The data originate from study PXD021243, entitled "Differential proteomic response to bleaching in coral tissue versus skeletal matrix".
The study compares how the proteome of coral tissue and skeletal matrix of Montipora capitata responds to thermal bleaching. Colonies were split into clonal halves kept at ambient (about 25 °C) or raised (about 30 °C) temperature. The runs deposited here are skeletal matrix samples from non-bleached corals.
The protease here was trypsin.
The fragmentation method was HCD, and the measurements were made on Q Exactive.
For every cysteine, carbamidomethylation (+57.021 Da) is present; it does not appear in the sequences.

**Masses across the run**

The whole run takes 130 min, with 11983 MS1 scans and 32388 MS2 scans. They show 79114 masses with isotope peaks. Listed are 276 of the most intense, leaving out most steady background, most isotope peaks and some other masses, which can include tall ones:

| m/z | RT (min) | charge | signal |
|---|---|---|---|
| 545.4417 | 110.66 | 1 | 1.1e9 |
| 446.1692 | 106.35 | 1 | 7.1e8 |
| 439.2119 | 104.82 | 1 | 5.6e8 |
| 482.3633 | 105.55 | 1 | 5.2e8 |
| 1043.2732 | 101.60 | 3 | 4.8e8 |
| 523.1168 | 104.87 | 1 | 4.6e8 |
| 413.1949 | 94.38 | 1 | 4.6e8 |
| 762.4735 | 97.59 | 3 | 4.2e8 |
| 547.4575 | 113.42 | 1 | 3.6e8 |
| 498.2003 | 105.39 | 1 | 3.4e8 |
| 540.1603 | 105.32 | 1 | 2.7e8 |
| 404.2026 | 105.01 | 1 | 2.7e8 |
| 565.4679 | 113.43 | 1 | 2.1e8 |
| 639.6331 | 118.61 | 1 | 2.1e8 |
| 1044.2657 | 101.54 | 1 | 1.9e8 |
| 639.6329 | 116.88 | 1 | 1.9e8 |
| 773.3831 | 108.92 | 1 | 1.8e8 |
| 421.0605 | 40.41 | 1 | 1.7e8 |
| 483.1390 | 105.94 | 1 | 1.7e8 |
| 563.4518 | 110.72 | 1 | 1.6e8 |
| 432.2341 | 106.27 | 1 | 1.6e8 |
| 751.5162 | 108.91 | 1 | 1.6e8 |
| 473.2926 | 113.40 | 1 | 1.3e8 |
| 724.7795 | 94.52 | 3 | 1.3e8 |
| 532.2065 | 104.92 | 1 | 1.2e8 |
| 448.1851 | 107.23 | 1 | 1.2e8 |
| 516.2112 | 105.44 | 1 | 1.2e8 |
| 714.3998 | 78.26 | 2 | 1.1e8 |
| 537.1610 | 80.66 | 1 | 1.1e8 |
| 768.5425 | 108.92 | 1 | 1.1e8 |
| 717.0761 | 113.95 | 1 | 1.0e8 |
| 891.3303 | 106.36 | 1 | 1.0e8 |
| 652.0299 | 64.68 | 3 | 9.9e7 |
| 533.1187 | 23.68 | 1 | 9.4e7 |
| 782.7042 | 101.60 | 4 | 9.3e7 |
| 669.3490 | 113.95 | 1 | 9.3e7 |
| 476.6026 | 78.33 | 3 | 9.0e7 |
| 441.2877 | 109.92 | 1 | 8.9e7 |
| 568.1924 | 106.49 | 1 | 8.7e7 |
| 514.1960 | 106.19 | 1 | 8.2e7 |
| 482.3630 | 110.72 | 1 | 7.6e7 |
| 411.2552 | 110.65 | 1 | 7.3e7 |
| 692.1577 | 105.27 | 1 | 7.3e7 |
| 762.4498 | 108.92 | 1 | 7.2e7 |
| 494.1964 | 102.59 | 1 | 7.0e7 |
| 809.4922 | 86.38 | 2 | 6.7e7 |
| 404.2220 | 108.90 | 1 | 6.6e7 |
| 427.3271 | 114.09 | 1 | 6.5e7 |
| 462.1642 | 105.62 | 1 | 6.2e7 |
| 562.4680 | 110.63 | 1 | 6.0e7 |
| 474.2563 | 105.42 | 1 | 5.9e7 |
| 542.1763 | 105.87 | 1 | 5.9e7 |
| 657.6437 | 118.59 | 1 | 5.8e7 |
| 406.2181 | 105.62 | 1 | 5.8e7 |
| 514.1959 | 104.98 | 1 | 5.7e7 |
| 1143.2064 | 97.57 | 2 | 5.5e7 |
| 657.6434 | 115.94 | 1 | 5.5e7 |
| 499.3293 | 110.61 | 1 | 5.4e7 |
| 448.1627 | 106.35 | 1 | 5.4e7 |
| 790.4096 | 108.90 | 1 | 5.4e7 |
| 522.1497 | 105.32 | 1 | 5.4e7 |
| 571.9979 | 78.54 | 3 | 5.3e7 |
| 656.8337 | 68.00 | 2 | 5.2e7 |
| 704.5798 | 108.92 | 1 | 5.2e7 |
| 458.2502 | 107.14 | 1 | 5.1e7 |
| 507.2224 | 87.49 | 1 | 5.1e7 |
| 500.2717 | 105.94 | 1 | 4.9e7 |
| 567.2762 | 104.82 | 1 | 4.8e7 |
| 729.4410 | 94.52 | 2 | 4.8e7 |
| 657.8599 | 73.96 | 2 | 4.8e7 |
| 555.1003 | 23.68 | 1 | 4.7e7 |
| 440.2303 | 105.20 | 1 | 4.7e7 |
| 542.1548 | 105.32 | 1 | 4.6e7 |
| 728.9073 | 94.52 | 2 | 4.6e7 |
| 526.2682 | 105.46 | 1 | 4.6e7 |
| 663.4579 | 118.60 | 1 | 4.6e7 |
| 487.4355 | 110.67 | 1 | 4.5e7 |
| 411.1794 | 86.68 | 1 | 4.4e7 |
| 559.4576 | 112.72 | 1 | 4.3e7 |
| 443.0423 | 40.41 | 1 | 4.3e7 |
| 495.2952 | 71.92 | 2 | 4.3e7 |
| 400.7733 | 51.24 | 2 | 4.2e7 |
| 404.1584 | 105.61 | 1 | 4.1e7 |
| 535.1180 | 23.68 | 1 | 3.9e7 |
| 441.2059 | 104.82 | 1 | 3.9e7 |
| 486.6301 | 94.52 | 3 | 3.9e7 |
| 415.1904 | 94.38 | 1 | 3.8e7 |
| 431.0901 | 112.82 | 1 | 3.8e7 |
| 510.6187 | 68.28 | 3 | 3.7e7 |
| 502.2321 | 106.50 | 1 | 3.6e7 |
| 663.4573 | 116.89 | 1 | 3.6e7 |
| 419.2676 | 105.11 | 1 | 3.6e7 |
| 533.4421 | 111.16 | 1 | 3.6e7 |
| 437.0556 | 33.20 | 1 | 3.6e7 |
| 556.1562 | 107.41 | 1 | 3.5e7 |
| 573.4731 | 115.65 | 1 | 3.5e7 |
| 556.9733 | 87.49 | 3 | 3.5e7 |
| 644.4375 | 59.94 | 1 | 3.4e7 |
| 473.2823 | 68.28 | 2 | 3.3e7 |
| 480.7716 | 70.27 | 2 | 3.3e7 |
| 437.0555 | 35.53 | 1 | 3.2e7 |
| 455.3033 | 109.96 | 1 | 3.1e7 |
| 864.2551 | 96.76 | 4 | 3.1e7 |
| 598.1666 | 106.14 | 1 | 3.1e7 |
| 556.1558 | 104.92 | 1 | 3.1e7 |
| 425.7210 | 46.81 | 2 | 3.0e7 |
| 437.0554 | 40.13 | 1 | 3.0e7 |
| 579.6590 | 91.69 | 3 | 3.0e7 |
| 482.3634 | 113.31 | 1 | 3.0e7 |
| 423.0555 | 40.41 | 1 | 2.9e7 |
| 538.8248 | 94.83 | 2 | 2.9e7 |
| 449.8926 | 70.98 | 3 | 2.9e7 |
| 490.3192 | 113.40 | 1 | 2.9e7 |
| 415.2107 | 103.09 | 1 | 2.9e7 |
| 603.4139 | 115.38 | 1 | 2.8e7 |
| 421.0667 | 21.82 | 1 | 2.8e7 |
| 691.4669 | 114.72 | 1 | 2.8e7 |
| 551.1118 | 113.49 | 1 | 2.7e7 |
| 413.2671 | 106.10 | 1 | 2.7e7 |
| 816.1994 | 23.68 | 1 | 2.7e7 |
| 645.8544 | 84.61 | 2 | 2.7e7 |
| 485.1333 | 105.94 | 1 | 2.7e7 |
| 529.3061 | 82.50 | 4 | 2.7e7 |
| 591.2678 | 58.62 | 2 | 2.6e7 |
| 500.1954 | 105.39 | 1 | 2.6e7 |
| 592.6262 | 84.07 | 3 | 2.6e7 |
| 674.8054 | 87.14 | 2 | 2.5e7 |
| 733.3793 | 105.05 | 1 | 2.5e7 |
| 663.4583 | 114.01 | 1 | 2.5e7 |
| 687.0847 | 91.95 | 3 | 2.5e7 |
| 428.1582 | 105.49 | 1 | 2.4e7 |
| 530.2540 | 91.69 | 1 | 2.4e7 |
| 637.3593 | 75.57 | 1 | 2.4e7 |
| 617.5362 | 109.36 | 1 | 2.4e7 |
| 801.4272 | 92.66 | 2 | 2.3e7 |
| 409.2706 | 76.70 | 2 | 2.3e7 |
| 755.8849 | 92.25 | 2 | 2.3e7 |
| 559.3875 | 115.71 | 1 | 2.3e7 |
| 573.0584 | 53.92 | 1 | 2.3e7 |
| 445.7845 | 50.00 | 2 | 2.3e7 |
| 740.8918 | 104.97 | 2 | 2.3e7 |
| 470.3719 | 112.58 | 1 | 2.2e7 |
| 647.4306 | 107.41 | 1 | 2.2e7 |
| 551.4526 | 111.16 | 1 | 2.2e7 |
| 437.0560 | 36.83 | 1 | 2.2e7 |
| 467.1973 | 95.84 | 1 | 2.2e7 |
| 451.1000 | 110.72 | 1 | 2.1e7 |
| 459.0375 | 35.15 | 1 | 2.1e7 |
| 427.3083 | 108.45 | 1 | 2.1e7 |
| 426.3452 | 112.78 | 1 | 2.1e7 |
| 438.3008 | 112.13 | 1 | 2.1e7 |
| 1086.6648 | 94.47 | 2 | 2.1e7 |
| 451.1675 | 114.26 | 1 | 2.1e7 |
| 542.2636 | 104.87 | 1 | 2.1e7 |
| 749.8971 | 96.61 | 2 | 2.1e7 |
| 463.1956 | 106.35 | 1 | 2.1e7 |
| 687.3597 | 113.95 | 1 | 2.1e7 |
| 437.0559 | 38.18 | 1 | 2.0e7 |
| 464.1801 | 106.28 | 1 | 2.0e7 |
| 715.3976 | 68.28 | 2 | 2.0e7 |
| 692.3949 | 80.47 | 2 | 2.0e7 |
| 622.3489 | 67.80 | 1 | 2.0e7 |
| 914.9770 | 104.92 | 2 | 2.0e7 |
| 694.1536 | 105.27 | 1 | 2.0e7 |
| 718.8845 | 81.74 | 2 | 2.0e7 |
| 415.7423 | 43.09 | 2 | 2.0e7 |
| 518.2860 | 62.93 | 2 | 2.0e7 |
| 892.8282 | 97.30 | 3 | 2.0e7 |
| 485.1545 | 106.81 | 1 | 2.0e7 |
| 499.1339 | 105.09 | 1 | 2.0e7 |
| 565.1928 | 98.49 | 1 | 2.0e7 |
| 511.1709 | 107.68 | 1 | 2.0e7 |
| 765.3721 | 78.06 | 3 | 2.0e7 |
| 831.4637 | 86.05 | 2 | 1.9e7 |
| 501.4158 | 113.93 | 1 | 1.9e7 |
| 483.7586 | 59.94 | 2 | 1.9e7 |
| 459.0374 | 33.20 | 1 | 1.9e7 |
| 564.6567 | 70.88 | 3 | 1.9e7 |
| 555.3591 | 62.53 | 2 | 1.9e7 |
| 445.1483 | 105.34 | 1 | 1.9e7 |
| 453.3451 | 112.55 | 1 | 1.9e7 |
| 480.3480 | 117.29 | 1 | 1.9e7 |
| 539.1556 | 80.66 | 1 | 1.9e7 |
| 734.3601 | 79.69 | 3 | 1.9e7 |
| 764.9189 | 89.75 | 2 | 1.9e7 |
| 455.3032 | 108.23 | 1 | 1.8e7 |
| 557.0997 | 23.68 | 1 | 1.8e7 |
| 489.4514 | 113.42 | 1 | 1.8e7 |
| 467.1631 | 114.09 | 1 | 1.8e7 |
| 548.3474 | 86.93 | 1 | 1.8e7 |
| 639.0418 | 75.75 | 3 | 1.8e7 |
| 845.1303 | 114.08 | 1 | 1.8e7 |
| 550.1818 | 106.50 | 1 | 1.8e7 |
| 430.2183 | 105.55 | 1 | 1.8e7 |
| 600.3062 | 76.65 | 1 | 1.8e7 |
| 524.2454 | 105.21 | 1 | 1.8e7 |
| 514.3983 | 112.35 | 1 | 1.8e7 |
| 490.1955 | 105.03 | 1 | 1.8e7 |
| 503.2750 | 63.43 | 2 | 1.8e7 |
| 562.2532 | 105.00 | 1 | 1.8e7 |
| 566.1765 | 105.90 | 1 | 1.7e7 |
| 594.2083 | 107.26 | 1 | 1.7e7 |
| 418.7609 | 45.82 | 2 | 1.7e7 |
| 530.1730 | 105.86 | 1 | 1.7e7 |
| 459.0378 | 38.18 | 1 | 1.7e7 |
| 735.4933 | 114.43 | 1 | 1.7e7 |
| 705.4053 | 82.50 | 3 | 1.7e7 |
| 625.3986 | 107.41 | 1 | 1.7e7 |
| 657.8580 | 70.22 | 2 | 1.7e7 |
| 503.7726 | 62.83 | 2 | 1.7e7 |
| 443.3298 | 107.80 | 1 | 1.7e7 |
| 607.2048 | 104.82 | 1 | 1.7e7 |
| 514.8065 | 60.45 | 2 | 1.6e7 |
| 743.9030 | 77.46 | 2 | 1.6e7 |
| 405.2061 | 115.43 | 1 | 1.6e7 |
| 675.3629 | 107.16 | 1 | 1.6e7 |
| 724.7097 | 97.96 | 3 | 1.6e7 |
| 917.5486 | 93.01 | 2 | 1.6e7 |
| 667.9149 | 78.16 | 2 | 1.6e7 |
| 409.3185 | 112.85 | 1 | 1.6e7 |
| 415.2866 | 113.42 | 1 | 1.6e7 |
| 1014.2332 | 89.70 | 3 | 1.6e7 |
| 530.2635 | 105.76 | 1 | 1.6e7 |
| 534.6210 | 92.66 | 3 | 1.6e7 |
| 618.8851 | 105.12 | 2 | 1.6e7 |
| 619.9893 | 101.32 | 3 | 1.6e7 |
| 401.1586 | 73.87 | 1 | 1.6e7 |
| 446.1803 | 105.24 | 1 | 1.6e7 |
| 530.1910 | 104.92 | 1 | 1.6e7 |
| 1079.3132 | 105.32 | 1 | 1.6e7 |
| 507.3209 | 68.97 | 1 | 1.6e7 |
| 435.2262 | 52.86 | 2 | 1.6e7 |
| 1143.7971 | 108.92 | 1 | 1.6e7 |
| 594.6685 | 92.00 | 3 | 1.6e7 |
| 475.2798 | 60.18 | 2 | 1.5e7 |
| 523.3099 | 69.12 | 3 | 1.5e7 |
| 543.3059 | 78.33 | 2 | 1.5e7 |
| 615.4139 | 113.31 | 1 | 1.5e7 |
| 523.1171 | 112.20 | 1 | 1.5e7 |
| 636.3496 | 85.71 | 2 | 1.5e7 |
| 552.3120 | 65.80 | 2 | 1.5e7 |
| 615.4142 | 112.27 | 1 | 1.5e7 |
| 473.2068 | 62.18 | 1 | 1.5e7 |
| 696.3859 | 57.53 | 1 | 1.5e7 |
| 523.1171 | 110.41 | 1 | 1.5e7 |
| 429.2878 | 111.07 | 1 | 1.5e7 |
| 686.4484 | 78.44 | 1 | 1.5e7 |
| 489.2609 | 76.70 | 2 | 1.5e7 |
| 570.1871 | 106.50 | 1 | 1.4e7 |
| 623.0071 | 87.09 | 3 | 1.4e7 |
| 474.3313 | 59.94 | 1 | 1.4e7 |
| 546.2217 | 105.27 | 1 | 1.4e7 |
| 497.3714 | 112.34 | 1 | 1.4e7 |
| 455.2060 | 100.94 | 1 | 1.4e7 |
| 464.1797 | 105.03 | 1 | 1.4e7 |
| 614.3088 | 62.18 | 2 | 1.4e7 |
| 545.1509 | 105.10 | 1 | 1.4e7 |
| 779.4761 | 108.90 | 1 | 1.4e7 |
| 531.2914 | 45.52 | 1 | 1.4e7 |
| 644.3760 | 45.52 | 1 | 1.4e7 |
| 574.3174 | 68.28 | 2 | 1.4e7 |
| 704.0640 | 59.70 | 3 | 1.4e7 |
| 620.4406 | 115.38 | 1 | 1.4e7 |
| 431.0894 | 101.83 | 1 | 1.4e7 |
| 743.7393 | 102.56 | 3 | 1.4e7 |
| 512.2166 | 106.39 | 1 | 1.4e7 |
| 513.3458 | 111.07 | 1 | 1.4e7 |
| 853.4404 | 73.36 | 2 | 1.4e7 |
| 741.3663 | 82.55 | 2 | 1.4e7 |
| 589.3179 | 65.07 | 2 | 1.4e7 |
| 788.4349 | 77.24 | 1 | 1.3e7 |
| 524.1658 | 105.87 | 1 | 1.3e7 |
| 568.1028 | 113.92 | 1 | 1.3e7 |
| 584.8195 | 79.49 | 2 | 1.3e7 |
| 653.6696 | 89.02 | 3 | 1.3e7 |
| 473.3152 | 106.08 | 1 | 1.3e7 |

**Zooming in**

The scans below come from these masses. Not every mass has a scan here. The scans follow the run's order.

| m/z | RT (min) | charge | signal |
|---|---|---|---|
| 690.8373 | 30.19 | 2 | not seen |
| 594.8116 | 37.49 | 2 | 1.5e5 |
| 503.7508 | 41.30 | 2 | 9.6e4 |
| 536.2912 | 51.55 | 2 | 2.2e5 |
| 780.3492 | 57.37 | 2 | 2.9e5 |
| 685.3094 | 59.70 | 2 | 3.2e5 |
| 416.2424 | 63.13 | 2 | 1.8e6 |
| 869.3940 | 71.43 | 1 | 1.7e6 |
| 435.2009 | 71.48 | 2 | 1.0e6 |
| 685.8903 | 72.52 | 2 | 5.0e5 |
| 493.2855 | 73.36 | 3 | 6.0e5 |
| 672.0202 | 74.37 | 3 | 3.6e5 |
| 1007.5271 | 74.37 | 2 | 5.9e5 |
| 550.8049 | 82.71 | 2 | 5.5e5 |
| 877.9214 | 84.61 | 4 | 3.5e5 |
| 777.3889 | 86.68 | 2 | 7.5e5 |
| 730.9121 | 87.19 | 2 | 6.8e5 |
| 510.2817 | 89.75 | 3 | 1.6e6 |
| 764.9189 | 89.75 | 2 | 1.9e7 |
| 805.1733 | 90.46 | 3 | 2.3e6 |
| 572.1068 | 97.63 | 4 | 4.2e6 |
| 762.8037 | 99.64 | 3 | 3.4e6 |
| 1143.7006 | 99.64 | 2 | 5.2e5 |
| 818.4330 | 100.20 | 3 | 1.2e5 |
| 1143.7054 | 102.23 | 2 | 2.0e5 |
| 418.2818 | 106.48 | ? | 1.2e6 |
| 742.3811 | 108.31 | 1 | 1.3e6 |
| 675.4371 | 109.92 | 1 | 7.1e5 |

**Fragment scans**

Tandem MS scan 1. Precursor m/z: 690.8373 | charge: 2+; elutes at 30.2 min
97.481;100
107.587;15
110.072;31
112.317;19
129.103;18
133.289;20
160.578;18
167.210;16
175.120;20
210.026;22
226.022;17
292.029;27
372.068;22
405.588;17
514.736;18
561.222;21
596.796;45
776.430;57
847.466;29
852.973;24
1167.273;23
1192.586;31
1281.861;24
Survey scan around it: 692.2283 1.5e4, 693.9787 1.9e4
Candidate sequences: unidentified

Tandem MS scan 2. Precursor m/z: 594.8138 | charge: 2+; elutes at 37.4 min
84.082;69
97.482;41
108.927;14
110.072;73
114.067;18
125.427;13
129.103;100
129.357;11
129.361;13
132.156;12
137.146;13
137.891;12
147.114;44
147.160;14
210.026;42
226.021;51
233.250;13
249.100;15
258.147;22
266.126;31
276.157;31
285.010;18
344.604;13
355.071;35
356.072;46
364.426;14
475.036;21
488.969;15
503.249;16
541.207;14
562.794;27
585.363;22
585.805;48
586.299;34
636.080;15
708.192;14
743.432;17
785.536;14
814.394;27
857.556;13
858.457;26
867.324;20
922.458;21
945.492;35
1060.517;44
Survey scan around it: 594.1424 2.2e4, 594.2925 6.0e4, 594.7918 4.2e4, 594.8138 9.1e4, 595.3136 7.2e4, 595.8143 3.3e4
Candidate sequences:
  KDSDGTPLVEK - 0.99
Marked peaks: 129.103 = y1-H2O | 84.082 = imm K-NH3 | 585.805 = p-H2O++ | 1060.517 = y10 | 147.114 = y1 | 945.492 = y9 | 586.299 = p-NH3++ | 276.157 = y2 | 814.394 = b8 | 858.457 = y8 | 258.147 = y2-H2O | 585.363 = y5 | 743.432 = y7

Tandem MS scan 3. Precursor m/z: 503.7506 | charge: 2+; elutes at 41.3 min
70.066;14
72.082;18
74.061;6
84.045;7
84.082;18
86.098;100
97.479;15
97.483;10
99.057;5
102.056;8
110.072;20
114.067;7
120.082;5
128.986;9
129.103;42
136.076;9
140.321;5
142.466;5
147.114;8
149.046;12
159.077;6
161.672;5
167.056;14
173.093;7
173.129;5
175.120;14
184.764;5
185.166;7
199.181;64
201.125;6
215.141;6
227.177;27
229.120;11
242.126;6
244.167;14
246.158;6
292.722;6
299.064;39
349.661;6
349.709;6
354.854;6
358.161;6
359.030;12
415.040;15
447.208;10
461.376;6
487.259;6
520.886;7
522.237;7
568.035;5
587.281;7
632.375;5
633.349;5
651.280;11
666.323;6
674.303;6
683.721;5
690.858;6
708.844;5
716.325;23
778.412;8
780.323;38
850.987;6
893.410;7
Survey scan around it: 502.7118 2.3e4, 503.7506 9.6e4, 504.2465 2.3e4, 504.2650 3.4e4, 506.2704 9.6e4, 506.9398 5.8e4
Candidate sequences:
  LLEEM(+15.99)EAR - 0.98
Marked peaks: 86.098 = imm L/I | 199.181 = a2 | 780.323 = y6 | 227.177 = b2 | 716.325 = y6-CH4SO | 175.120 = y1 | 651.280 = y5 | 447.208 = y7++ | 102.056 = imm E | 893.410 = y7 | 522.237 = y4 | 84.045 = imm E-H2O | 587.281 = y5-CH4SO | 246.158 = y2

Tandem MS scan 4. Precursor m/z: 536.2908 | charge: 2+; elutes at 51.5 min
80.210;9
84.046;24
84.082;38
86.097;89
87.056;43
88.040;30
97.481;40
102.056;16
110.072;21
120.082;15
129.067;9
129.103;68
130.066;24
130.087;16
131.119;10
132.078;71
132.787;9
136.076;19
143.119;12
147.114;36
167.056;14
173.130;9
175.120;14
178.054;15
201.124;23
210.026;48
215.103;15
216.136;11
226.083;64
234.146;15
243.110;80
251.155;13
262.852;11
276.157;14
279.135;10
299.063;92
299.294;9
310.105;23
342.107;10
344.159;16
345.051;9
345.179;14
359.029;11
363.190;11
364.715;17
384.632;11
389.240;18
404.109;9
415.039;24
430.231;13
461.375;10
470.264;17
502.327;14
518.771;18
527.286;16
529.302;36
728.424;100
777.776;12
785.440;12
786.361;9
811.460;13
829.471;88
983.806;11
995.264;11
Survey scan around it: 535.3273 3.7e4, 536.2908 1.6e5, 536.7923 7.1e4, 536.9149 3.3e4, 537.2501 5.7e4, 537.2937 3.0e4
Candidate sequences:
  NQTPELLEK - 0.99
Marked peaks: 728.424 = y6 | 86.097 = imm L/I | 829.471 = y7 | 243.110 = b2 | 129.103 = y1-H2O | 226.083 = b2-NH3 | 87.056 = a1 | 84.082 = imm K-NH3 | 147.114 = y1 | 84.046 = imm E-H2O | 389.240 = y3 | 364.715 = y6++ | 470.264 = y8-H2O++ | 130.087 = y1-NH3 | 344.159 = b3 | 527.286 = p-H2O++ | 102.056 = imm E | 276.157 = y2 | 502.327 = y4 | 811.460 = y7-H2O

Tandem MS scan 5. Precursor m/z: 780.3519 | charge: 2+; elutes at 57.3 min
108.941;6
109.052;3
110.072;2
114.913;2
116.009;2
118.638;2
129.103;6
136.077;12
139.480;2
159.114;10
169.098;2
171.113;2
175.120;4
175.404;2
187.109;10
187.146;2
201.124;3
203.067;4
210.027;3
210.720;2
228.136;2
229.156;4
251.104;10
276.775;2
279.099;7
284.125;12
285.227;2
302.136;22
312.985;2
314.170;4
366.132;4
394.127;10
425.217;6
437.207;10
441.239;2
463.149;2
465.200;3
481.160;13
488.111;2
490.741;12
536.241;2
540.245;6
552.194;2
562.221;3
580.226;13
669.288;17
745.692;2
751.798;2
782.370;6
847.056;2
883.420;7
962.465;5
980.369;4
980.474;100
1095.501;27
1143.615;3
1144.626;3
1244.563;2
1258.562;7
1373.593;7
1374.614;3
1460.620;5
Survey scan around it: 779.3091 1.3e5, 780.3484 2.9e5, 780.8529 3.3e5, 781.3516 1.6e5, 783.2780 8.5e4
Candidate sequences:
  VSDYDPTIEDSYR - 0.99
Marked peaks: 980.474 = y8 | 1095.501 = y9 | 302.136 = b3 | 669.288 = y5 | 481.160 = SDYD internal | 580.226 = b5 | 490.741 = y8++ | 284.125 = b3-H2O | 136.077 = imm Y | 251.104 = SY internal | 437.207 = a4 | 159.114 = a2 | 394.127 = DYD internal | 187.109 = b2 | 1258.562 = y10 | 1373.593 = y11 | 279.099 = DY internal | 883.420 = y7 | 540.245 = y4 | 425.217 = y3 | 782.370 = y6 | 1460.620 = y12 | 962.465 = y8-H2O | 175.120 = y1 | 366.132 = SDY internal | 203.067 = SD internal | 465.200 = b4 | 562.221 = b5-H2O | 169.098 = b2-H2O | 441.239 = PTIE internal

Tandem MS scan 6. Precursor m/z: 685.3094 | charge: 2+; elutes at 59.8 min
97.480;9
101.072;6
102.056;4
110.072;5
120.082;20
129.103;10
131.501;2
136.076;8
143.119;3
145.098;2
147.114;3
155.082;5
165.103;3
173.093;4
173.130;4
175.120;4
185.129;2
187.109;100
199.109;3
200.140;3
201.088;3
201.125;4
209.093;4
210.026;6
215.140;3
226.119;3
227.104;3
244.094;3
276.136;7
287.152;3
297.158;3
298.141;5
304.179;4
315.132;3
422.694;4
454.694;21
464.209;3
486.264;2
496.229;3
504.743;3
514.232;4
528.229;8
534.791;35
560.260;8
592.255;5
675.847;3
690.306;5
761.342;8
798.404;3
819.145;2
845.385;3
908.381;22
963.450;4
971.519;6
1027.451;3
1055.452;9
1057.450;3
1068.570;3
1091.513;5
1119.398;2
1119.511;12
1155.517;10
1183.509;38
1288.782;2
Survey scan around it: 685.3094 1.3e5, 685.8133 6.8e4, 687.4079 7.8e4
Candidate sequences:
  FRCPEAM(+15.99)FQPA - 0.99
Marked peaks: 187.109 = y2 | 1183.509 = b9 | 908.381 = b7 | 454.694 = b7++ | 120.082 = imm F | 1119.511 = b9-CH4SO | 1155.517 = a9 | 1055.452 = b8 | 761.342 = b6 | 528.229 = b8++ | 276.136 = FQ internal | 101.072 = imm Q | 690.306 = b5 | 592.255 = b9++ | 298.141 = y3-NH3 | 209.093 = PE-H2O internal | 102.056 = imm E | 304.179 = b2 | 173.093 = EA-CO internal | 464.209 = b3 | 201.088 = EA internal | 1027.451 = a8 | 297.158 = y3-H2O | 287.152 = b2-NH3 | 227.104 = PE internal | 226.119 = QP internal | 199.109 = PE-CO internal

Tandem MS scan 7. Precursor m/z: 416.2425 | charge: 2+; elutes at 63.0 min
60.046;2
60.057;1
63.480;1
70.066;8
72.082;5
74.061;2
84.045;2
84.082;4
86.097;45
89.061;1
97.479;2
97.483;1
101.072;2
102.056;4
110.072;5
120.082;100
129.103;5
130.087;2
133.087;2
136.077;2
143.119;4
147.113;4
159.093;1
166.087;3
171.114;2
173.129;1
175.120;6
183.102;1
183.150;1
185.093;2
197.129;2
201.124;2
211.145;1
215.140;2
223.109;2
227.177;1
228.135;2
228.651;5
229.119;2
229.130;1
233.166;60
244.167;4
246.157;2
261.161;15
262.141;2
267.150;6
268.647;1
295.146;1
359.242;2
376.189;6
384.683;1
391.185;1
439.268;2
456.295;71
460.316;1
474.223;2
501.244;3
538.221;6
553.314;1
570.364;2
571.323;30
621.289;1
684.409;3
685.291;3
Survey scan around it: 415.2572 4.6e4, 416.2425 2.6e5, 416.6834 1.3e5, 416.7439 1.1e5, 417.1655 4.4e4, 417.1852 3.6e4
Candidate sequences:
  FLDPIAR - 0.99
Marked peaks: 120.082 = imm F | 456.295 = y4 | 233.166 = a2 | 86.097 = imm L/I | 571.323 = y5 | 261.161 = b2 | 70.066 = imm P | 376.189 = b3 | 175.120 = y1 | 228.651 = y4++ | 684.409 = y6 | 359.242 = y3 | 439.268 = y4-NH3 | 246.157 = y2 | 201.124 = LD-CO internal | 229.119 = LD internal | 183.150 = PI-CO internal | 211.145 = PI internal | 229.130 = y2-NH3 | 553.314 = y5-H2O

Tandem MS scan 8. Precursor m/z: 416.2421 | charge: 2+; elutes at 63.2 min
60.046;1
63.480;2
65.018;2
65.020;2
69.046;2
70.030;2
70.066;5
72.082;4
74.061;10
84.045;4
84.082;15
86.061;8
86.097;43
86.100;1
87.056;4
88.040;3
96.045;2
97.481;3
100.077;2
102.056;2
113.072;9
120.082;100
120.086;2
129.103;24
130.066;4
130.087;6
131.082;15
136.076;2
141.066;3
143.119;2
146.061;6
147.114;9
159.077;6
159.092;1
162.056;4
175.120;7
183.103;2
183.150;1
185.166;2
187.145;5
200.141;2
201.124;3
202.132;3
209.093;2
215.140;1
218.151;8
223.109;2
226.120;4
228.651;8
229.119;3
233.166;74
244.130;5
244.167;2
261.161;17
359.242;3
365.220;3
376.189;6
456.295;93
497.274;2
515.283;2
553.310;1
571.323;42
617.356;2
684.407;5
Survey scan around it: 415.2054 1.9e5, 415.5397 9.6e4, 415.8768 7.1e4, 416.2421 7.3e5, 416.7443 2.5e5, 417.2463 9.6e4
Same precursor as scan 7 and at about the same time. Shared peaks include that scan's b2, b3, y1, y3, y4, y4++, y5 and y6.
Candidate sequences:
  FLDPIAR - 0.90
Marked peaks: 120.082 = imm F | 456.295 = y4 | 233.166 = a2 | 86.097 = imm L/I | 571.323 = y5 | 261.161 = b2 | 228.651 = y4++ | 175.120 = y1 | 376.189 = b3 | 684.407 = y6 | 70.066 = imm P | 88.040 = imm D | 201.124 = LD-CO internal | 229.119 = LD internal | 359.242 = y3 | 553.310 = y5-H2O

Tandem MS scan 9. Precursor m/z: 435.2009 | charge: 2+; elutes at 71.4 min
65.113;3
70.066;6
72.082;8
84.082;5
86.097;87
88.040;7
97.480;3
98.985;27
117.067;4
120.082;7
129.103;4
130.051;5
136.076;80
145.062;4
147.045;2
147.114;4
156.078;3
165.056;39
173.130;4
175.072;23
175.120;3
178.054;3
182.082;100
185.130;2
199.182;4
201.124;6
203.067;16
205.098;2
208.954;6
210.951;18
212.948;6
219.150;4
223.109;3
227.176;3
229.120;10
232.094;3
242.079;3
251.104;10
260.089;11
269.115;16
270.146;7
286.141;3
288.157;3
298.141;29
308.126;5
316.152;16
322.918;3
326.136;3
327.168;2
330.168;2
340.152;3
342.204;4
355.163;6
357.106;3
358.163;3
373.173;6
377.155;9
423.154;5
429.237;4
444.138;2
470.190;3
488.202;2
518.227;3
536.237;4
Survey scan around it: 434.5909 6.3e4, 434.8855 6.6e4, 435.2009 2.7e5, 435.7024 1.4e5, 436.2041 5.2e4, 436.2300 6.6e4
Candidate sequences:
  DSILDGSY - 0.99
Marked peaks: 182.082 = y1 | 86.097 = imm L/I | 136.076 = imm Y | 298.141 = b3-H2O | 175.072 = a2 | 269.115 = y2 | 316.152 = b3 | 203.067 = b2 | 260.089 = DGS internal | 229.120 = LD internal | 251.104 = y2-H2O | 88.040 = a1 | 373.173 = LDGS internal | 201.124 = SI internal | 423.154 = y4-H2O | 308.126 = y3-H2O | 173.130 = SI-CO internal | 342.204 = ILD internal | 145.062 = GS internal | 199.182 = IL-CO internal | 117.067 = GS-CO internal | 536.237 = y5-H2O | 429.237 = b4 | 227.176 = IL internal | 242.079 = DGS-H2O internal | 326.136 = y3 | 288.157 = a3 | 286.141 = LDG internal

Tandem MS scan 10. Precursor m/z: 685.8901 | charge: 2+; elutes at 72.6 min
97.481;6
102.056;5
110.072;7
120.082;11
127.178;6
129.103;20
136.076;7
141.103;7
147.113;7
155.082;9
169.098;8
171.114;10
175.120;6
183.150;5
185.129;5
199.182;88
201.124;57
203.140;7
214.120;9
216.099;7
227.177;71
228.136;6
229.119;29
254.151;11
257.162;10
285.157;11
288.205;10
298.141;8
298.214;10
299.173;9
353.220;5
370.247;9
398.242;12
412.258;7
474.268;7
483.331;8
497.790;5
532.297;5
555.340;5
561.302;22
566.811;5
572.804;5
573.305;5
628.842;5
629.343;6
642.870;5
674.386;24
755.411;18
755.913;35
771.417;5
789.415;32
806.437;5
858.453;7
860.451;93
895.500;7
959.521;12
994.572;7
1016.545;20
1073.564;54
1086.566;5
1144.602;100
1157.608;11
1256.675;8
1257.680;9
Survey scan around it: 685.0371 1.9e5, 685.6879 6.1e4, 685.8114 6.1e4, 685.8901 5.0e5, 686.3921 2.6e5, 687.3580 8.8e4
Candidate sequences:
  ILAGGVADLSGELR - 0.99
Marked peaks: 1144.602 = y12 | 860.451 = y8 | 199.182 = a2 | 227.177 = b2 | 201.124 = LS internal | 1073.564 = y11 | 789.415 = y7 | 229.119 = DL internal | 674.386 = y6 | 561.302 = y5 | 1016.545 = y10 | 959.521 = y9 | 285.157 = AGGV internal | 171.114 = VA internal | 288.205 = y2 | 298.214 = b3 | 299.173 = LAGG internal | 1257.680 = y13 | 214.120 = GGV internal | 474.268 = y4 | 412.258 = b5 | 175.120 = y1 | 629.343 = y13++ | 228.136 = GVA internal | 185.129 = LA internal | 102.056 = imm E | 573.305 = y12++ isotope | 572.804 = y12++

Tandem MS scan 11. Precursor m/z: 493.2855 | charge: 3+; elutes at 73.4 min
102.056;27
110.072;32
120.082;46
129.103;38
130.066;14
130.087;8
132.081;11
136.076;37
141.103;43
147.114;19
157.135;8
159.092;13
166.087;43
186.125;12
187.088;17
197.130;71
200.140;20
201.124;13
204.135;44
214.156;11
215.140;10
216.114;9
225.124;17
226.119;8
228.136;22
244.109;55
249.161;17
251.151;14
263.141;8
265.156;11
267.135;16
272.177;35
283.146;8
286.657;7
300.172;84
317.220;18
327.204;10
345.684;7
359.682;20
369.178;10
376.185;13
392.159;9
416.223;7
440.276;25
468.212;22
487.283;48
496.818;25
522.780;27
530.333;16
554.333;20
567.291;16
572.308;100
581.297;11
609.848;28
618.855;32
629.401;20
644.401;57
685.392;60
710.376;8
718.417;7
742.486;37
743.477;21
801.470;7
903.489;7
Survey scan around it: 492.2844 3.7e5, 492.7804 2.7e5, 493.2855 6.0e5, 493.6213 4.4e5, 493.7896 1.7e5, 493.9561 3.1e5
Candidate sequences:
  QLEDLHLVNVLGK - 0.99
Marked peaks: 487.283 = p-H2O+++ | 204.135 = y2 | 129.103 = y1-H2O | 742.486 = y7 | 618.855 = y11++ | 110.072 = imm H | 609.848 = y11-H2O++ | 102.056 = imm E | 522.780 = b9-H2O++ | 440.276 = y8++ | 496.818 = y9++ | 468.212 = b4-H2O | 629.401 = y6 | 554.333 = y10++ | 359.682 = b6-H2O++ | 147.114 = y1 | 317.220 = y3 | 225.124 = b2-NH3 | 530.333 = y5 | 186.125 = y2-H2O | 214.156 = a2 | 581.297 = b5-H2O | 327.204 = LVN internal | 130.087 = y1-NH3 | 416.223 = b7-H2O++

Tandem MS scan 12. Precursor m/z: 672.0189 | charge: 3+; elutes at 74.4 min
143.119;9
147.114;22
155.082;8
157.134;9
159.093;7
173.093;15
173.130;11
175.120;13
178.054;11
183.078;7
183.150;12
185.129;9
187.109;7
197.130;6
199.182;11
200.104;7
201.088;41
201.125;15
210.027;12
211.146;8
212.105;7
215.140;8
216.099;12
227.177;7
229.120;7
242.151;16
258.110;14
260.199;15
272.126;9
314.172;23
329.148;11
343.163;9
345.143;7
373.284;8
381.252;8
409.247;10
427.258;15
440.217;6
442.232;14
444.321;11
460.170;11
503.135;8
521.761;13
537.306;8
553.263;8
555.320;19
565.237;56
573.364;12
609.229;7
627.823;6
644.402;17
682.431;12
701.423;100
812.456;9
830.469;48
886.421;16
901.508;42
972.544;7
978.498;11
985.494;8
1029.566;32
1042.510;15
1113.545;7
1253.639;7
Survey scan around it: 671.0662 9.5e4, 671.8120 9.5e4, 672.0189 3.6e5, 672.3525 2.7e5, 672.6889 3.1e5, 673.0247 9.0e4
Candidate sequences:
  AIIQSEDVGEAAEGAEALIK - 0.95
Marked peaks: 701.423 = y7 | 830.469 = y8 | 901.508 = y9 | 314.172 = EAL internal | 147.114 = y1 | 644.402 = y6 | 260.199 = y2 | 427.258 = EALI internal | 1042.510 = b10 | 258.110 = GEA internal | 573.364 = y5 | 444.321 = y4 | 460.170 = QSED internal | 329.148 = GEAA internal | 409.247 = b4-NH3 | 157.134 = a2 | 185.129 = b2 | 272.126 = DVG internal | 812.456 = y8-H2O | 373.284 = y3 | 345.143 = QSE internal | 1113.545 = b11 | 972.544 = y10

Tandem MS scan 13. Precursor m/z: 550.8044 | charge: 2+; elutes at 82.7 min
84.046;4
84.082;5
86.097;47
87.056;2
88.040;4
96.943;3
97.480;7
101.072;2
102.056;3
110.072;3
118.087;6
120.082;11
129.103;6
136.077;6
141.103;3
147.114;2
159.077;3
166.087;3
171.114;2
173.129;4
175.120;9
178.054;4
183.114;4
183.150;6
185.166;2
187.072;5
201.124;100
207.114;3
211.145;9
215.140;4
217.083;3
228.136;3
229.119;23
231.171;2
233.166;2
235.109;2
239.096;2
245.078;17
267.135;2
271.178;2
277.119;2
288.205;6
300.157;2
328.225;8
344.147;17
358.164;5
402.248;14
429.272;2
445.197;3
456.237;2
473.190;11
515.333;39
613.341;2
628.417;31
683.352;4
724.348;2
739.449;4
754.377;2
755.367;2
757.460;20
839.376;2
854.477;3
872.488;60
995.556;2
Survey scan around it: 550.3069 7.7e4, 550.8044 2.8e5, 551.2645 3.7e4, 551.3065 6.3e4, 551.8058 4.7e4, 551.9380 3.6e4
Candidate sequences:
  DLDEILNIR - 0.99
Marked peaks: 201.124 = a2 | 872.488 = y7 | 86.097 = imm L/I | 515.333 = y4 | 628.417 = y5 | 229.119 = b2 | 757.460 = y6 | 344.147 = b3 | 245.078 = DE internal | 402.248 = y3 | 473.190 = b4 | 175.120 = y1 | 288.205 = y2 | 358.164 = LDE internal | 88.040 = a1 | 739.449 = y6-H2O | 84.046 = imm E-H2O | 217.083 = DE-CO internal | 102.056 = imm E | 228.136 = LN internal | 854.477 = y7-H2O | 445.197 = a4 | 87.056 = imm N | 271.178 = y2-NH3

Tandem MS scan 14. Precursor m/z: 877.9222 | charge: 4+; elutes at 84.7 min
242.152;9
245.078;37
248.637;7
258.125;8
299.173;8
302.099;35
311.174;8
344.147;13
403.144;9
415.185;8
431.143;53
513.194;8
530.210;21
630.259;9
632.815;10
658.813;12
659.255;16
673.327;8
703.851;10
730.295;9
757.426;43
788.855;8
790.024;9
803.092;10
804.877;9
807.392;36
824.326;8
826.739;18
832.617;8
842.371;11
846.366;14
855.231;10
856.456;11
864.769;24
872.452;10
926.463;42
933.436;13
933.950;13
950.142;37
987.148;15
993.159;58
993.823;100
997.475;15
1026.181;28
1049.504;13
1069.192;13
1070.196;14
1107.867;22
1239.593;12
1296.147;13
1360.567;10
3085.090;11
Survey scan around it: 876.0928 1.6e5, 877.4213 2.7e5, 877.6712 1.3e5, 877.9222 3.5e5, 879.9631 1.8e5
Candidate sequences:
  DADEVEAWINEKLQIACDENYKDPTNLQGK with an M+2 precursor - 0.90
Marked peaks: 993.159 = y25+++ | 431.143 = b4 | 757.426 = y7 | 926.463 = y23+++ | 950.142 = y24+++ | 245.078 = DE internal | 302.099 = b3 | 1026.181 = y26+++ | 530.210 = b5 | 826.739 = y21+++ | 659.255 = b6 | 997.475 = y17++ | 933.436 = y16++ | 1296.147 = y22++ | 344.147 = DEV internal | 1069.192 = y27+++ | 1239.593 = y21++ | 703.851 = y12++ | 872.452 = y8 | 730.295 = b7 | 242.152 = LQ internal | 258.125 = AW internal | 415.185 = ADEV internal | 299.173 = LQG internal

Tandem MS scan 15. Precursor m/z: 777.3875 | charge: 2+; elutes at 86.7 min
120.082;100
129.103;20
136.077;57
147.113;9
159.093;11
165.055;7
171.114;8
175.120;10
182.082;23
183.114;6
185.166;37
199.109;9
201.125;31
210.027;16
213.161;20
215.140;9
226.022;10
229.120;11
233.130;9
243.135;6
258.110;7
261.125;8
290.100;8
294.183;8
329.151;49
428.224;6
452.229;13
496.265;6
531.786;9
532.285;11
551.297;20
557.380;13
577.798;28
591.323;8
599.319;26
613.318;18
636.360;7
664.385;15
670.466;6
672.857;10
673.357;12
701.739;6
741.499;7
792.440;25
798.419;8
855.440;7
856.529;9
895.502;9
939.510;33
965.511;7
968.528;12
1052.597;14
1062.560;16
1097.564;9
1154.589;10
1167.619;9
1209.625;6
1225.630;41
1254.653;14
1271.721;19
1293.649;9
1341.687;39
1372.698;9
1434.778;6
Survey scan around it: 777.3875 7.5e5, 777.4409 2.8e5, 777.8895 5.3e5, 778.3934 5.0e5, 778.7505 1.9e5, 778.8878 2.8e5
Candidate sequences:
  YPSLSIHGIEGAFY - 0.99
Marked peaks: 120.082 = imm F | 136.077 = imm Y | 329.151 = y2 | 1225.630 = b12 | 577.798 = b11++ | 182.082 = y1 | 613.318 = b12++ | 968.528 = b9 | 1154.589 = b11 | 1372.698 = b13 | 1097.564 = b10 | 1293.649 = y12 | 233.130 = a2 | 261.125 = b2 | 798.419 = b7 | 258.110 = EGA internal | 855.440 = b8 | 428.224 = b8++

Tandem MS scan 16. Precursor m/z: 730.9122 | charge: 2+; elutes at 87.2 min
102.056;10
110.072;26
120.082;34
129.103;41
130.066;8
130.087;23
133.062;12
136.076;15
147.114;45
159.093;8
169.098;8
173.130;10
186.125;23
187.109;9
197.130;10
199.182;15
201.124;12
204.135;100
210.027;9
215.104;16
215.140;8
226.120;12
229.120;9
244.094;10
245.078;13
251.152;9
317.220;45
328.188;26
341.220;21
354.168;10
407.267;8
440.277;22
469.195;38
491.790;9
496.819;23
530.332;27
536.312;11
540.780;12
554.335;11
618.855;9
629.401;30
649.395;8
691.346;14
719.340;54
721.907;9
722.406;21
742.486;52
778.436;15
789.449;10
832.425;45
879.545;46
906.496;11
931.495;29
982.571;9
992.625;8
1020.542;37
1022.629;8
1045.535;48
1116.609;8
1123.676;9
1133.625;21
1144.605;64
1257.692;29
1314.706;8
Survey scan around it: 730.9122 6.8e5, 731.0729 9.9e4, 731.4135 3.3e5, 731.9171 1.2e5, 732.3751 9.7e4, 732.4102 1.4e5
Compared with scan 11, this peptide measures about 17.02 Da lighter. Recurring here: scan 11's y3, y5, y6, y7, y8++, y9++, y10++ and y11++.
Candidate sequences:
  (-17.03)-QLEDLHLVNVLGK - 0.99
Marked peaks: 204.135 = y2 | 1144.605 = b10 | 719.340 = b6 | 742.486 = y7 | 1045.535 = b9 | 879.545 = y8 | 317.220 = y3 | 832.425 = b7 | 147.114 = y1 | 129.103 = y1-H2O | 469.195 = b4 | 629.401 = y6 | 1257.692 = b11 | 931.495 = b8 | 530.332 = y5 | 110.072 = imm H | 186.125 = y2-H2O | 130.087 = y1-NH3 | 496.819 = y9++ | 440.277 = y8++ | 722.406 = p-NH3++ | 691.346 = a6 | 245.078 = ED internal | 201.124 = DL-CO internal | 554.335 = y10++ | 197.130 = a2 | 102.056 = imm E | 354.168 = b3 | 187.109 = y2-NH3 | 229.120 = DL internal | 618.855 = y11++ | 251.152 = LH internal | 721.907 = p-H2O++ | 992.625 = y9 | 1314.706 = b12 | 1116.609 = a10

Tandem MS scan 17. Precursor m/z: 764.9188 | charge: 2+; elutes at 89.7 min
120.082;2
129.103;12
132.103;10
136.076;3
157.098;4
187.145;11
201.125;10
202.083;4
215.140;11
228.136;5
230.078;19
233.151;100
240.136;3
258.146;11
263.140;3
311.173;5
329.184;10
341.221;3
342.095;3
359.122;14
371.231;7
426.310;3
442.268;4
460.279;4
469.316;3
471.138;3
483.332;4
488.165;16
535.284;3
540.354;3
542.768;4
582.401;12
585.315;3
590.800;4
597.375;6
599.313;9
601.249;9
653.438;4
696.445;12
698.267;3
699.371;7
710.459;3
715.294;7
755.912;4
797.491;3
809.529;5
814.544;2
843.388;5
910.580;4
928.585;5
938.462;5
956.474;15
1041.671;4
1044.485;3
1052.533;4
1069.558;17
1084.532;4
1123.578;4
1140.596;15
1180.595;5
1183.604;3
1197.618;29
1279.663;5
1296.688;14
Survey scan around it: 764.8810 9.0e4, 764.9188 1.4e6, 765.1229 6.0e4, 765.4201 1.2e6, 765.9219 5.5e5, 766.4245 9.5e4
Candidate sequences:
  NDEELNKLLAGVTI - 0.99
Marked peaks: 233.151 = y2 | 1197.618 = b11 | 230.078 = b2 | 1069.558 = b9 | 488.165 = b4 | 956.474 = b8 | 1140.596 = b10 | 1296.688 = b12 | 359.122 = b3 | 129.103 = GV-CO internal | 215.140 = y2-H2O | 258.146 = GVT internal | 201.125 = VT internal | 329.184 = AGVT internal | 132.103 = y1 | 599.313 = b11++ | 601.249 = b5 | 371.231 = y4-H2O | 715.294 = b6 | 699.371 = b13++ | 228.136 = LN internal | 938.462 = b8-H2O | 1279.663 = b12-NH3 | 843.388 = b7 | 1180.595 = b11-NH3 | 928.585 = y9 | 442.268 = y5-H2O | 590.800 = b11-NH3++ | 460.279 = y5 | 202.083 = a2 | 1041.671 = y10 | 1052.533 = b9-NH3 | 910.580 = y9-H2O | 157.098 = GV internal | 1123.578 = b10-NH3 | 755.912 = p-H2O++ | 240.136 = GVT-H2O internal | 426.310 = KLLA internal | 469.316 = LNKL internal | 535.284 = b9++ | 341.221 = LAGV internal | 342.095 = b3-NH3 | 471.138 = b4-NH3 | 698.267 = b6-NH3 | 814.544 = y8

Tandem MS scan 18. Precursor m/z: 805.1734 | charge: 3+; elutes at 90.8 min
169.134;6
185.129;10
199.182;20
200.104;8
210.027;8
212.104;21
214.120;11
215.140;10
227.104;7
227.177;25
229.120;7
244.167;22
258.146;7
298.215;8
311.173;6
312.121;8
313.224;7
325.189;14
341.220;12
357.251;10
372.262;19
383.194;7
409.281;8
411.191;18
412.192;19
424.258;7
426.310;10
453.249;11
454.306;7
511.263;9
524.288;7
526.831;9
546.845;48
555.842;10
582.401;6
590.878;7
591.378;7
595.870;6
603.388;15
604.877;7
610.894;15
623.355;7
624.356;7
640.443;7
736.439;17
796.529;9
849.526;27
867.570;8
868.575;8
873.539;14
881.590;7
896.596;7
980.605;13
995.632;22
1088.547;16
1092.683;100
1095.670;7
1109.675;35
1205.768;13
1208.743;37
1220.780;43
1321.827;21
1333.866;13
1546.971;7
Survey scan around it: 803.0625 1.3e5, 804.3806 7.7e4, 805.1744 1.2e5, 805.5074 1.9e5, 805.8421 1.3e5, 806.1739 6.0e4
Candidate sequences:
  LLAGVTIAQGGVLPNIQAVLLPKK - 0.90
Marked peaks: 1220.780 = y11 | 849.526 = b9-H2O | 227.177 = b2 | 199.182 = a2 | 372.262 = y3 | 610.894 = y11++ | 325.189 = LPN internal | 873.539 = y17++ | 980.605 = y19++ | 1333.866 = y12 | 341.220 = LAGV internal | 214.120 = GGV internal | 453.249 = PNIQ internal | 426.310 = a5 | 298.215 = b3 | 454.306 = b5 | 1546.971 = y15 | 524.288 = PNIQA internal | 424.258 = VLPN internal | 258.146 = GVT internal | 896.596 = y8 | 623.355 = PNIQAV internal

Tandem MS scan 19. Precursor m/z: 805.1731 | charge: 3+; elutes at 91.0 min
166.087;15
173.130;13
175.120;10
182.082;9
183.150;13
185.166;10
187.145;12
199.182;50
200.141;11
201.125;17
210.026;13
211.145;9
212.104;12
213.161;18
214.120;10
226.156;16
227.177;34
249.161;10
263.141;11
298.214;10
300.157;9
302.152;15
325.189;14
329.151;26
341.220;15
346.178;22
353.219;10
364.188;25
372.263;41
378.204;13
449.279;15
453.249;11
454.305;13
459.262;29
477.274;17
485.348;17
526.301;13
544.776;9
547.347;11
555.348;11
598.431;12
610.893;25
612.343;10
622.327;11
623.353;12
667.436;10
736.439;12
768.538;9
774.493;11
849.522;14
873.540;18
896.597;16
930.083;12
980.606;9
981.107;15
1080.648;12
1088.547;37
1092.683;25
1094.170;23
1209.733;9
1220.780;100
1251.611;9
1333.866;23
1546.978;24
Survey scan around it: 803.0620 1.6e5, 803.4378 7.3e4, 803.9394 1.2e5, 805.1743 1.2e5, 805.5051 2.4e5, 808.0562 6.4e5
Same precursor as scan 18 and at about the same time. Shared peaks include that scan's y3, y8, y11, y11++, y12, y15, y17++ and y19++.
Candidate sequences:
  LLAGVTIAQGGVLPNIQAVLLPKK - 0.99
Marked peaks: 1220.780 = y11 | 199.182 = a2 | 372.263 = y3 | 227.177 = b2 | 610.893 = y11++ | 1546.978 = y15 | 1094.170 = y22++ | 1333.866 = y12 | 213.161 = VL internal | 873.540 = y17++ | 485.348 = y4 | 201.125 = VT internal | 896.597 = y8 | 226.156 = PK internal | 981.107 = y19++ isotope | 341.220 = LAGV internal | 325.189 = LPN internal | 849.522 = b9-H2O | 454.305 = b5 | 173.130 = VT-CO internal | 183.150 = LP-CO internal | 212.104 = PN internal | 623.353 = PNIQAV internal | 930.083 = y18++ | 1080.648 = b12 | 598.431 = y5 | 453.249 = PNIQ internal | 555.348 = b6 | 185.166 = VL-CO internal | 214.120 = GGV internal | 667.436 = y12++ | 298.214 = b3 | 980.606 = y19++ | 211.145 = LP internal | 768.538 = y7

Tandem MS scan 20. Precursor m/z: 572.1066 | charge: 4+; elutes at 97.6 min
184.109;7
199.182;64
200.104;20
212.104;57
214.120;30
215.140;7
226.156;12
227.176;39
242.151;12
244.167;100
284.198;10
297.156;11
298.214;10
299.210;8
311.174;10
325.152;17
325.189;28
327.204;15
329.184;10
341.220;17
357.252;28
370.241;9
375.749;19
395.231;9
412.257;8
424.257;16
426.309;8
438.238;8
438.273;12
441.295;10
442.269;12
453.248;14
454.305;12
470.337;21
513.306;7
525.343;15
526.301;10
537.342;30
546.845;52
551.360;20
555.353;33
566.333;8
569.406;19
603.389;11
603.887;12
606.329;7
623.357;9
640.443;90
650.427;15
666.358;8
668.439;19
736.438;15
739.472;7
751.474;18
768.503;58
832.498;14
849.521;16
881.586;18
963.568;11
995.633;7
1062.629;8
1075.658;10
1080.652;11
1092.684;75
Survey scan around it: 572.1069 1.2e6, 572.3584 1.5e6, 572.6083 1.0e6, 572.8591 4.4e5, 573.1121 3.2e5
Against scan 19, this peptide measures about 128.10 Da lighter. Recurring here: that scan's b2, b3, b5, b6 and b12. Moved by the same mass: scan 19's y3 to 244.167 (y2 here), y4 to 357.252 (y3 here), y5 to 470.337 (y4 here), y7 to 640.443 (y6 here), y8 to 768.503 (y7 here).
Candidate sequences:
  LLAGVTIAQGGVLPNIQAVLLPK - 0.99
Marked peaks: 244.167 = y2 | 640.443 = y6 | 1092.684 = y10 | 199.182 = a2 | 768.503 = y7 | 212.104 = PN internal | 546.845 = y10++ | 227.176 = b2 | 555.353 = b6 | 214.120 = GGV internal | 537.342 = b6-H2O | 357.252 = y3 | 325.189 = LPN internal | 470.337 = y4 | 200.104 = AQ internal | 569.406 = y5 | 668.439 = b7 | 881.586 = y8 | 751.474 = y7-NH3 | 341.220 = LAGV internal | 424.257 = VLPN internal | 849.521 = b9-H2O | 327.204 = GGVL internal | 650.427 = b7-H2O | 453.248 = PNIQ internal | 438.273 = LPNI internal | 454.305 = b5 | 242.151 = IQ internal | 603.887 = y11++ isotope | 226.156 = y2-H2O | 603.389 = y11++ | 963.568 = b11-H2O | 1080.652 = b12 | 441.295 = y8++ | 329.184 = AGVT internal | 284.198 = AVL internal | 298.214 = b3 | 1075.658 = y10-NH3 | 623.357 = PNIQAV internal | 426.309 = a5 | 412.257 = IQAV internal | 1062.629 = b12-H2O | 739.472 = b8 | 995.633 = y9 | 184.109 = PN-CO internal | 215.140 = TI internal

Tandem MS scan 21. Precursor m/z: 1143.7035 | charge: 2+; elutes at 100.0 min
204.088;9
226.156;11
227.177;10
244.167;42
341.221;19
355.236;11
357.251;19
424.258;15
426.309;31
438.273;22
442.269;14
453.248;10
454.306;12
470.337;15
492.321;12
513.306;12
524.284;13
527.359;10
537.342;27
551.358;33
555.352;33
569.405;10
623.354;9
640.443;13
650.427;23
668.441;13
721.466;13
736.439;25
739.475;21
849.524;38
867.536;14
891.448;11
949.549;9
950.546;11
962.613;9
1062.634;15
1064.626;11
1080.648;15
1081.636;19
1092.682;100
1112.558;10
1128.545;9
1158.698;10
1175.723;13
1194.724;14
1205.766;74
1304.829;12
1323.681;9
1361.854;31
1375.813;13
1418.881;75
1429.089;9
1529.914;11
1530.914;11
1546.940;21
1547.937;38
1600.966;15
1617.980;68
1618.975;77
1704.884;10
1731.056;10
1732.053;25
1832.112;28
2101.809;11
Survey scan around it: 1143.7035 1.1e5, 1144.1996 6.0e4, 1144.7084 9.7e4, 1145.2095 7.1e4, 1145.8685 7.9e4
Candidate sequences:
  LLAGVTIAQGGVLPNIQAVLLPK with an M+1 precursor - 0.90
Marked peaks: 1092.682 = y10 | 1618.975 = y16 isotope | 1418.881 = y14 | 1205.766 = y11 | 1617.980 = y16 | 244.167 = y2 | 1547.937 = y15 isotope | 849.524 = b9-H2O | 555.352 = b6 | 1361.854 = y13 | 426.309 = a5 | 1832.112 = y18 | 537.342 = b6-H2O | 1732.053 = y17 isotope | 650.427 = b7-H2O | 438.273 = LPNI internal | 739.475 = b8 | 1546.940 = y15 | 357.251 = y3 | 341.221 = LAGV internal | 470.337 = y4 | 1080.648 = b12 | 424.258 = VLPN internal | 1062.634 = b12-H2O | 867.536 = b9 | 524.284 = PNIQA internal | 640.443 = y6 | 721.466 = b8-H2O | 1175.723 = b13-H2O | 668.441 = b7 | 454.306 = b5 | 1304.829 = y12 | 226.156 = y2-H2O | 355.236 = b4 | 1530.914 = y15-NH3 isotope | 1529.914 = y15-NH3 | 569.405 = y5 | 1731.056 = y17 | 453.248 = PNIQ internal | 527.359 = a6 | 227.177 = b2 | 623.354 = PNIQAV internal

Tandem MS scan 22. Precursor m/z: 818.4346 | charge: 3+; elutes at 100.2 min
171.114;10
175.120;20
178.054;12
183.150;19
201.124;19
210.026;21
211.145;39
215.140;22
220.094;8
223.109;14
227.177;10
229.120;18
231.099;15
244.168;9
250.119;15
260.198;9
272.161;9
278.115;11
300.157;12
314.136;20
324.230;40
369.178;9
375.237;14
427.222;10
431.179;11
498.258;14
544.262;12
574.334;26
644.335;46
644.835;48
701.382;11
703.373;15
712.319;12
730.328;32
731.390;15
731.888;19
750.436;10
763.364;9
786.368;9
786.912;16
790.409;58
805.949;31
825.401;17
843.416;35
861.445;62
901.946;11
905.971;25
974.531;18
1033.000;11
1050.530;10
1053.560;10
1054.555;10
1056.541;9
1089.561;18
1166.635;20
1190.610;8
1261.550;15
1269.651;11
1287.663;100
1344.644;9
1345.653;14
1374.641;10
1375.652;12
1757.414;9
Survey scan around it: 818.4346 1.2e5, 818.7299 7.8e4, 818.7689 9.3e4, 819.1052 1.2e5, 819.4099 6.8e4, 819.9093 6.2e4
Candidate sequences:
  ADIDDSLLPLLPTDLASEAQSLR - 0.99
Marked peaks: 1287.663 = y12 | 861.445 = y8 | 790.409 = y7 | 644.835 = y12++ isotope | 644.335 = y12++ | 324.230 = LLP internal | 211.145 = LP internal | 843.416 = b8 | 730.328 = b7 | 805.949 = y15++ | 574.334 = y5 | 175.120 = y1 | 314.136 = PTD internal | 1166.635 = b11 | 183.150 = LP-CO internal | 201.124 = SL internal | 974.531 = y9 | 1089.561 = y10 | 229.120 = DI internal | 825.401 = b8-H2O | 703.373 = y6 | 498.258 = PTDLA internal | 375.237 = y3 | 712.319 = b7-H2O | 300.157 = b3 | 1269.651 = y12-H2O | 431.179 = IDDS internal | 1054.555 = b10 isotope | 1053.560 = b10 | 227.177 = LL internal | 427.222 = LPTD internal | 272.161 = a3 | 1190.610 = y11

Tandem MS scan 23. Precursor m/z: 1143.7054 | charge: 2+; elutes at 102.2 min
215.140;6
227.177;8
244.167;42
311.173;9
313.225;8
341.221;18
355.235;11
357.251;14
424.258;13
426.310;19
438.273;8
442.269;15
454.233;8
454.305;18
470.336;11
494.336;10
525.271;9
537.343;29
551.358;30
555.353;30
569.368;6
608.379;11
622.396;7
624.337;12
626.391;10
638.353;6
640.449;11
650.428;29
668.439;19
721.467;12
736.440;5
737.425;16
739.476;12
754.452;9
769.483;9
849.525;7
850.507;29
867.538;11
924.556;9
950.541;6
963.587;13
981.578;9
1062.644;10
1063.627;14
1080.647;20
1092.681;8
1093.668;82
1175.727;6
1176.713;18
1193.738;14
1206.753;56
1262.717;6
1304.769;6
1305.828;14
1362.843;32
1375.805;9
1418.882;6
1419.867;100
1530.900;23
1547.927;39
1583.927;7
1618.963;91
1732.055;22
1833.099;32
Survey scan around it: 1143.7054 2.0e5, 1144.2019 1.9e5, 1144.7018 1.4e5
Against scan 20, the neutral mass is about 1.00 Da heavier. The peaks in common include scan 20's b6, b7, b8, b12, y2, y3, y4 and y6. Moved by the same mass: scan 20's y10 to 1093.668.
Candidate sequences:
  LLAGVTIAQGGVLPNIQ(+0.98)AVLLPK - 0.85
  LLAGVTIAQGGVLPN(+0.98)IQAVLLPK - 0.10
Marked peaks (top candidate): 1419.867 = y14 | 1618.963 = y16 | 1093.668 = y10 | 1206.753 = y11 | 244.167 = y2 | 1547.927 = y15 | 1833.099 = y18 | 1362.843 = y13 | 555.353 = b6 | 537.343 = b6-H2O | 650.428 = b7-H2O | 850.507 = b9-NH3 | 1530.900 = y15-NH3 | 1732.055 = y17 | 1080.647 = b12 | 668.439 = b7 | 426.310 = a5 | 341.221 = LAGV internal | 454.305 = b5 | 1176.713 = b13-NH3 | 1305.828 = y12 | 357.251 = y3 | 1063.627 = b12-NH3 | 1193.738 = b13 | 424.258 = VLPN internal | 624.337 = PNIQ(+0.98)AV internal | 739.476 = b8 | 721.467 = b8-H2O | 640.449 = y6 | 355.235 = b4 | 470.336 = y4 | 867.538 = b9 | 1062.644 = b12-H2O | 525.271 = PNIQ(+0.98)A internal | 769.483 = y7 | 981.578 = b11 | 924.556 = b10 | 438.273 = LPNI internal | 454.233 = PNIQ(+0.98) internal | 227.177 = b2 | 849.525 = b9-H2O | 215.140 = TI internal | 1175.727 = b13-H2O

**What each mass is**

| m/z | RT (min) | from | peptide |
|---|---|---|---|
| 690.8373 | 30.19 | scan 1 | unknown |
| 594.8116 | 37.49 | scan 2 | KDSDGTPLVEK |
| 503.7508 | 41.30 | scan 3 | LLEEM(+15.99)EAR |
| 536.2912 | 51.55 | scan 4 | NQTPELLEK |
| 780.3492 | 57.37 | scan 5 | VSDYDPTIEDSYR |
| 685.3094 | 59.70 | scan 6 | FRCPEAM(+15.99)FQPA |
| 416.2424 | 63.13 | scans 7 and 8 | FLDPIAR |
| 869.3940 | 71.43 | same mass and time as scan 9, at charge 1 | DSILDGSY |
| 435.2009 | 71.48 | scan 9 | DSILDGSY |
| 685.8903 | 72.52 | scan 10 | ILAGGVADLSGELR |
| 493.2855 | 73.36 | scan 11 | QLEDLHLVNVLGK |
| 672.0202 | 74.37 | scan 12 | AIIQSEDVGEAAEGAEALIK |
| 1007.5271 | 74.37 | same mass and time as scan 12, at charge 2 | AIIQSEDVGEAAEGAEALIK |
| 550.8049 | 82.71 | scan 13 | DLDEILNIR |
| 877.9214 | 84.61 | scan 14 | DADEVEAWINEKLQIACDENYKDPTNLQGK with an M+2 precursor |
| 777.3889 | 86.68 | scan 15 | YPSLSIHGIEGAFY |
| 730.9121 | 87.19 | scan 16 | (-17.03)-QLEDLHLVNVLGK |
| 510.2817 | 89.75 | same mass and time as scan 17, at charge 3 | NDEELNKLLAGVTI |
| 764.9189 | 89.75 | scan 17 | NDEELNKLLAGVTI |
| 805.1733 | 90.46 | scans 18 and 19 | LLAGVTIAQGGVLPNIQAVLLPKK |
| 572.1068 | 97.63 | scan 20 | LLAGVTIAQGGVLPNIQAVLLPK |
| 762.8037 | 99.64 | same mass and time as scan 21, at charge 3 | LLAGVTIAQGGVLPNIQAVLLPK with an M+1 precursor |
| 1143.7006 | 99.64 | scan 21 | LLAGVTIAQGGVLPNIQAVLLPK with an M+1 precursor |
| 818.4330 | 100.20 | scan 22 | ADIDDSLLPLLPTDLASEAQSLR |
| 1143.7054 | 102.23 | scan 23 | LLAGVTIAQGGVLPNIQ(+0.98)AVLLPK (site uncertain) |
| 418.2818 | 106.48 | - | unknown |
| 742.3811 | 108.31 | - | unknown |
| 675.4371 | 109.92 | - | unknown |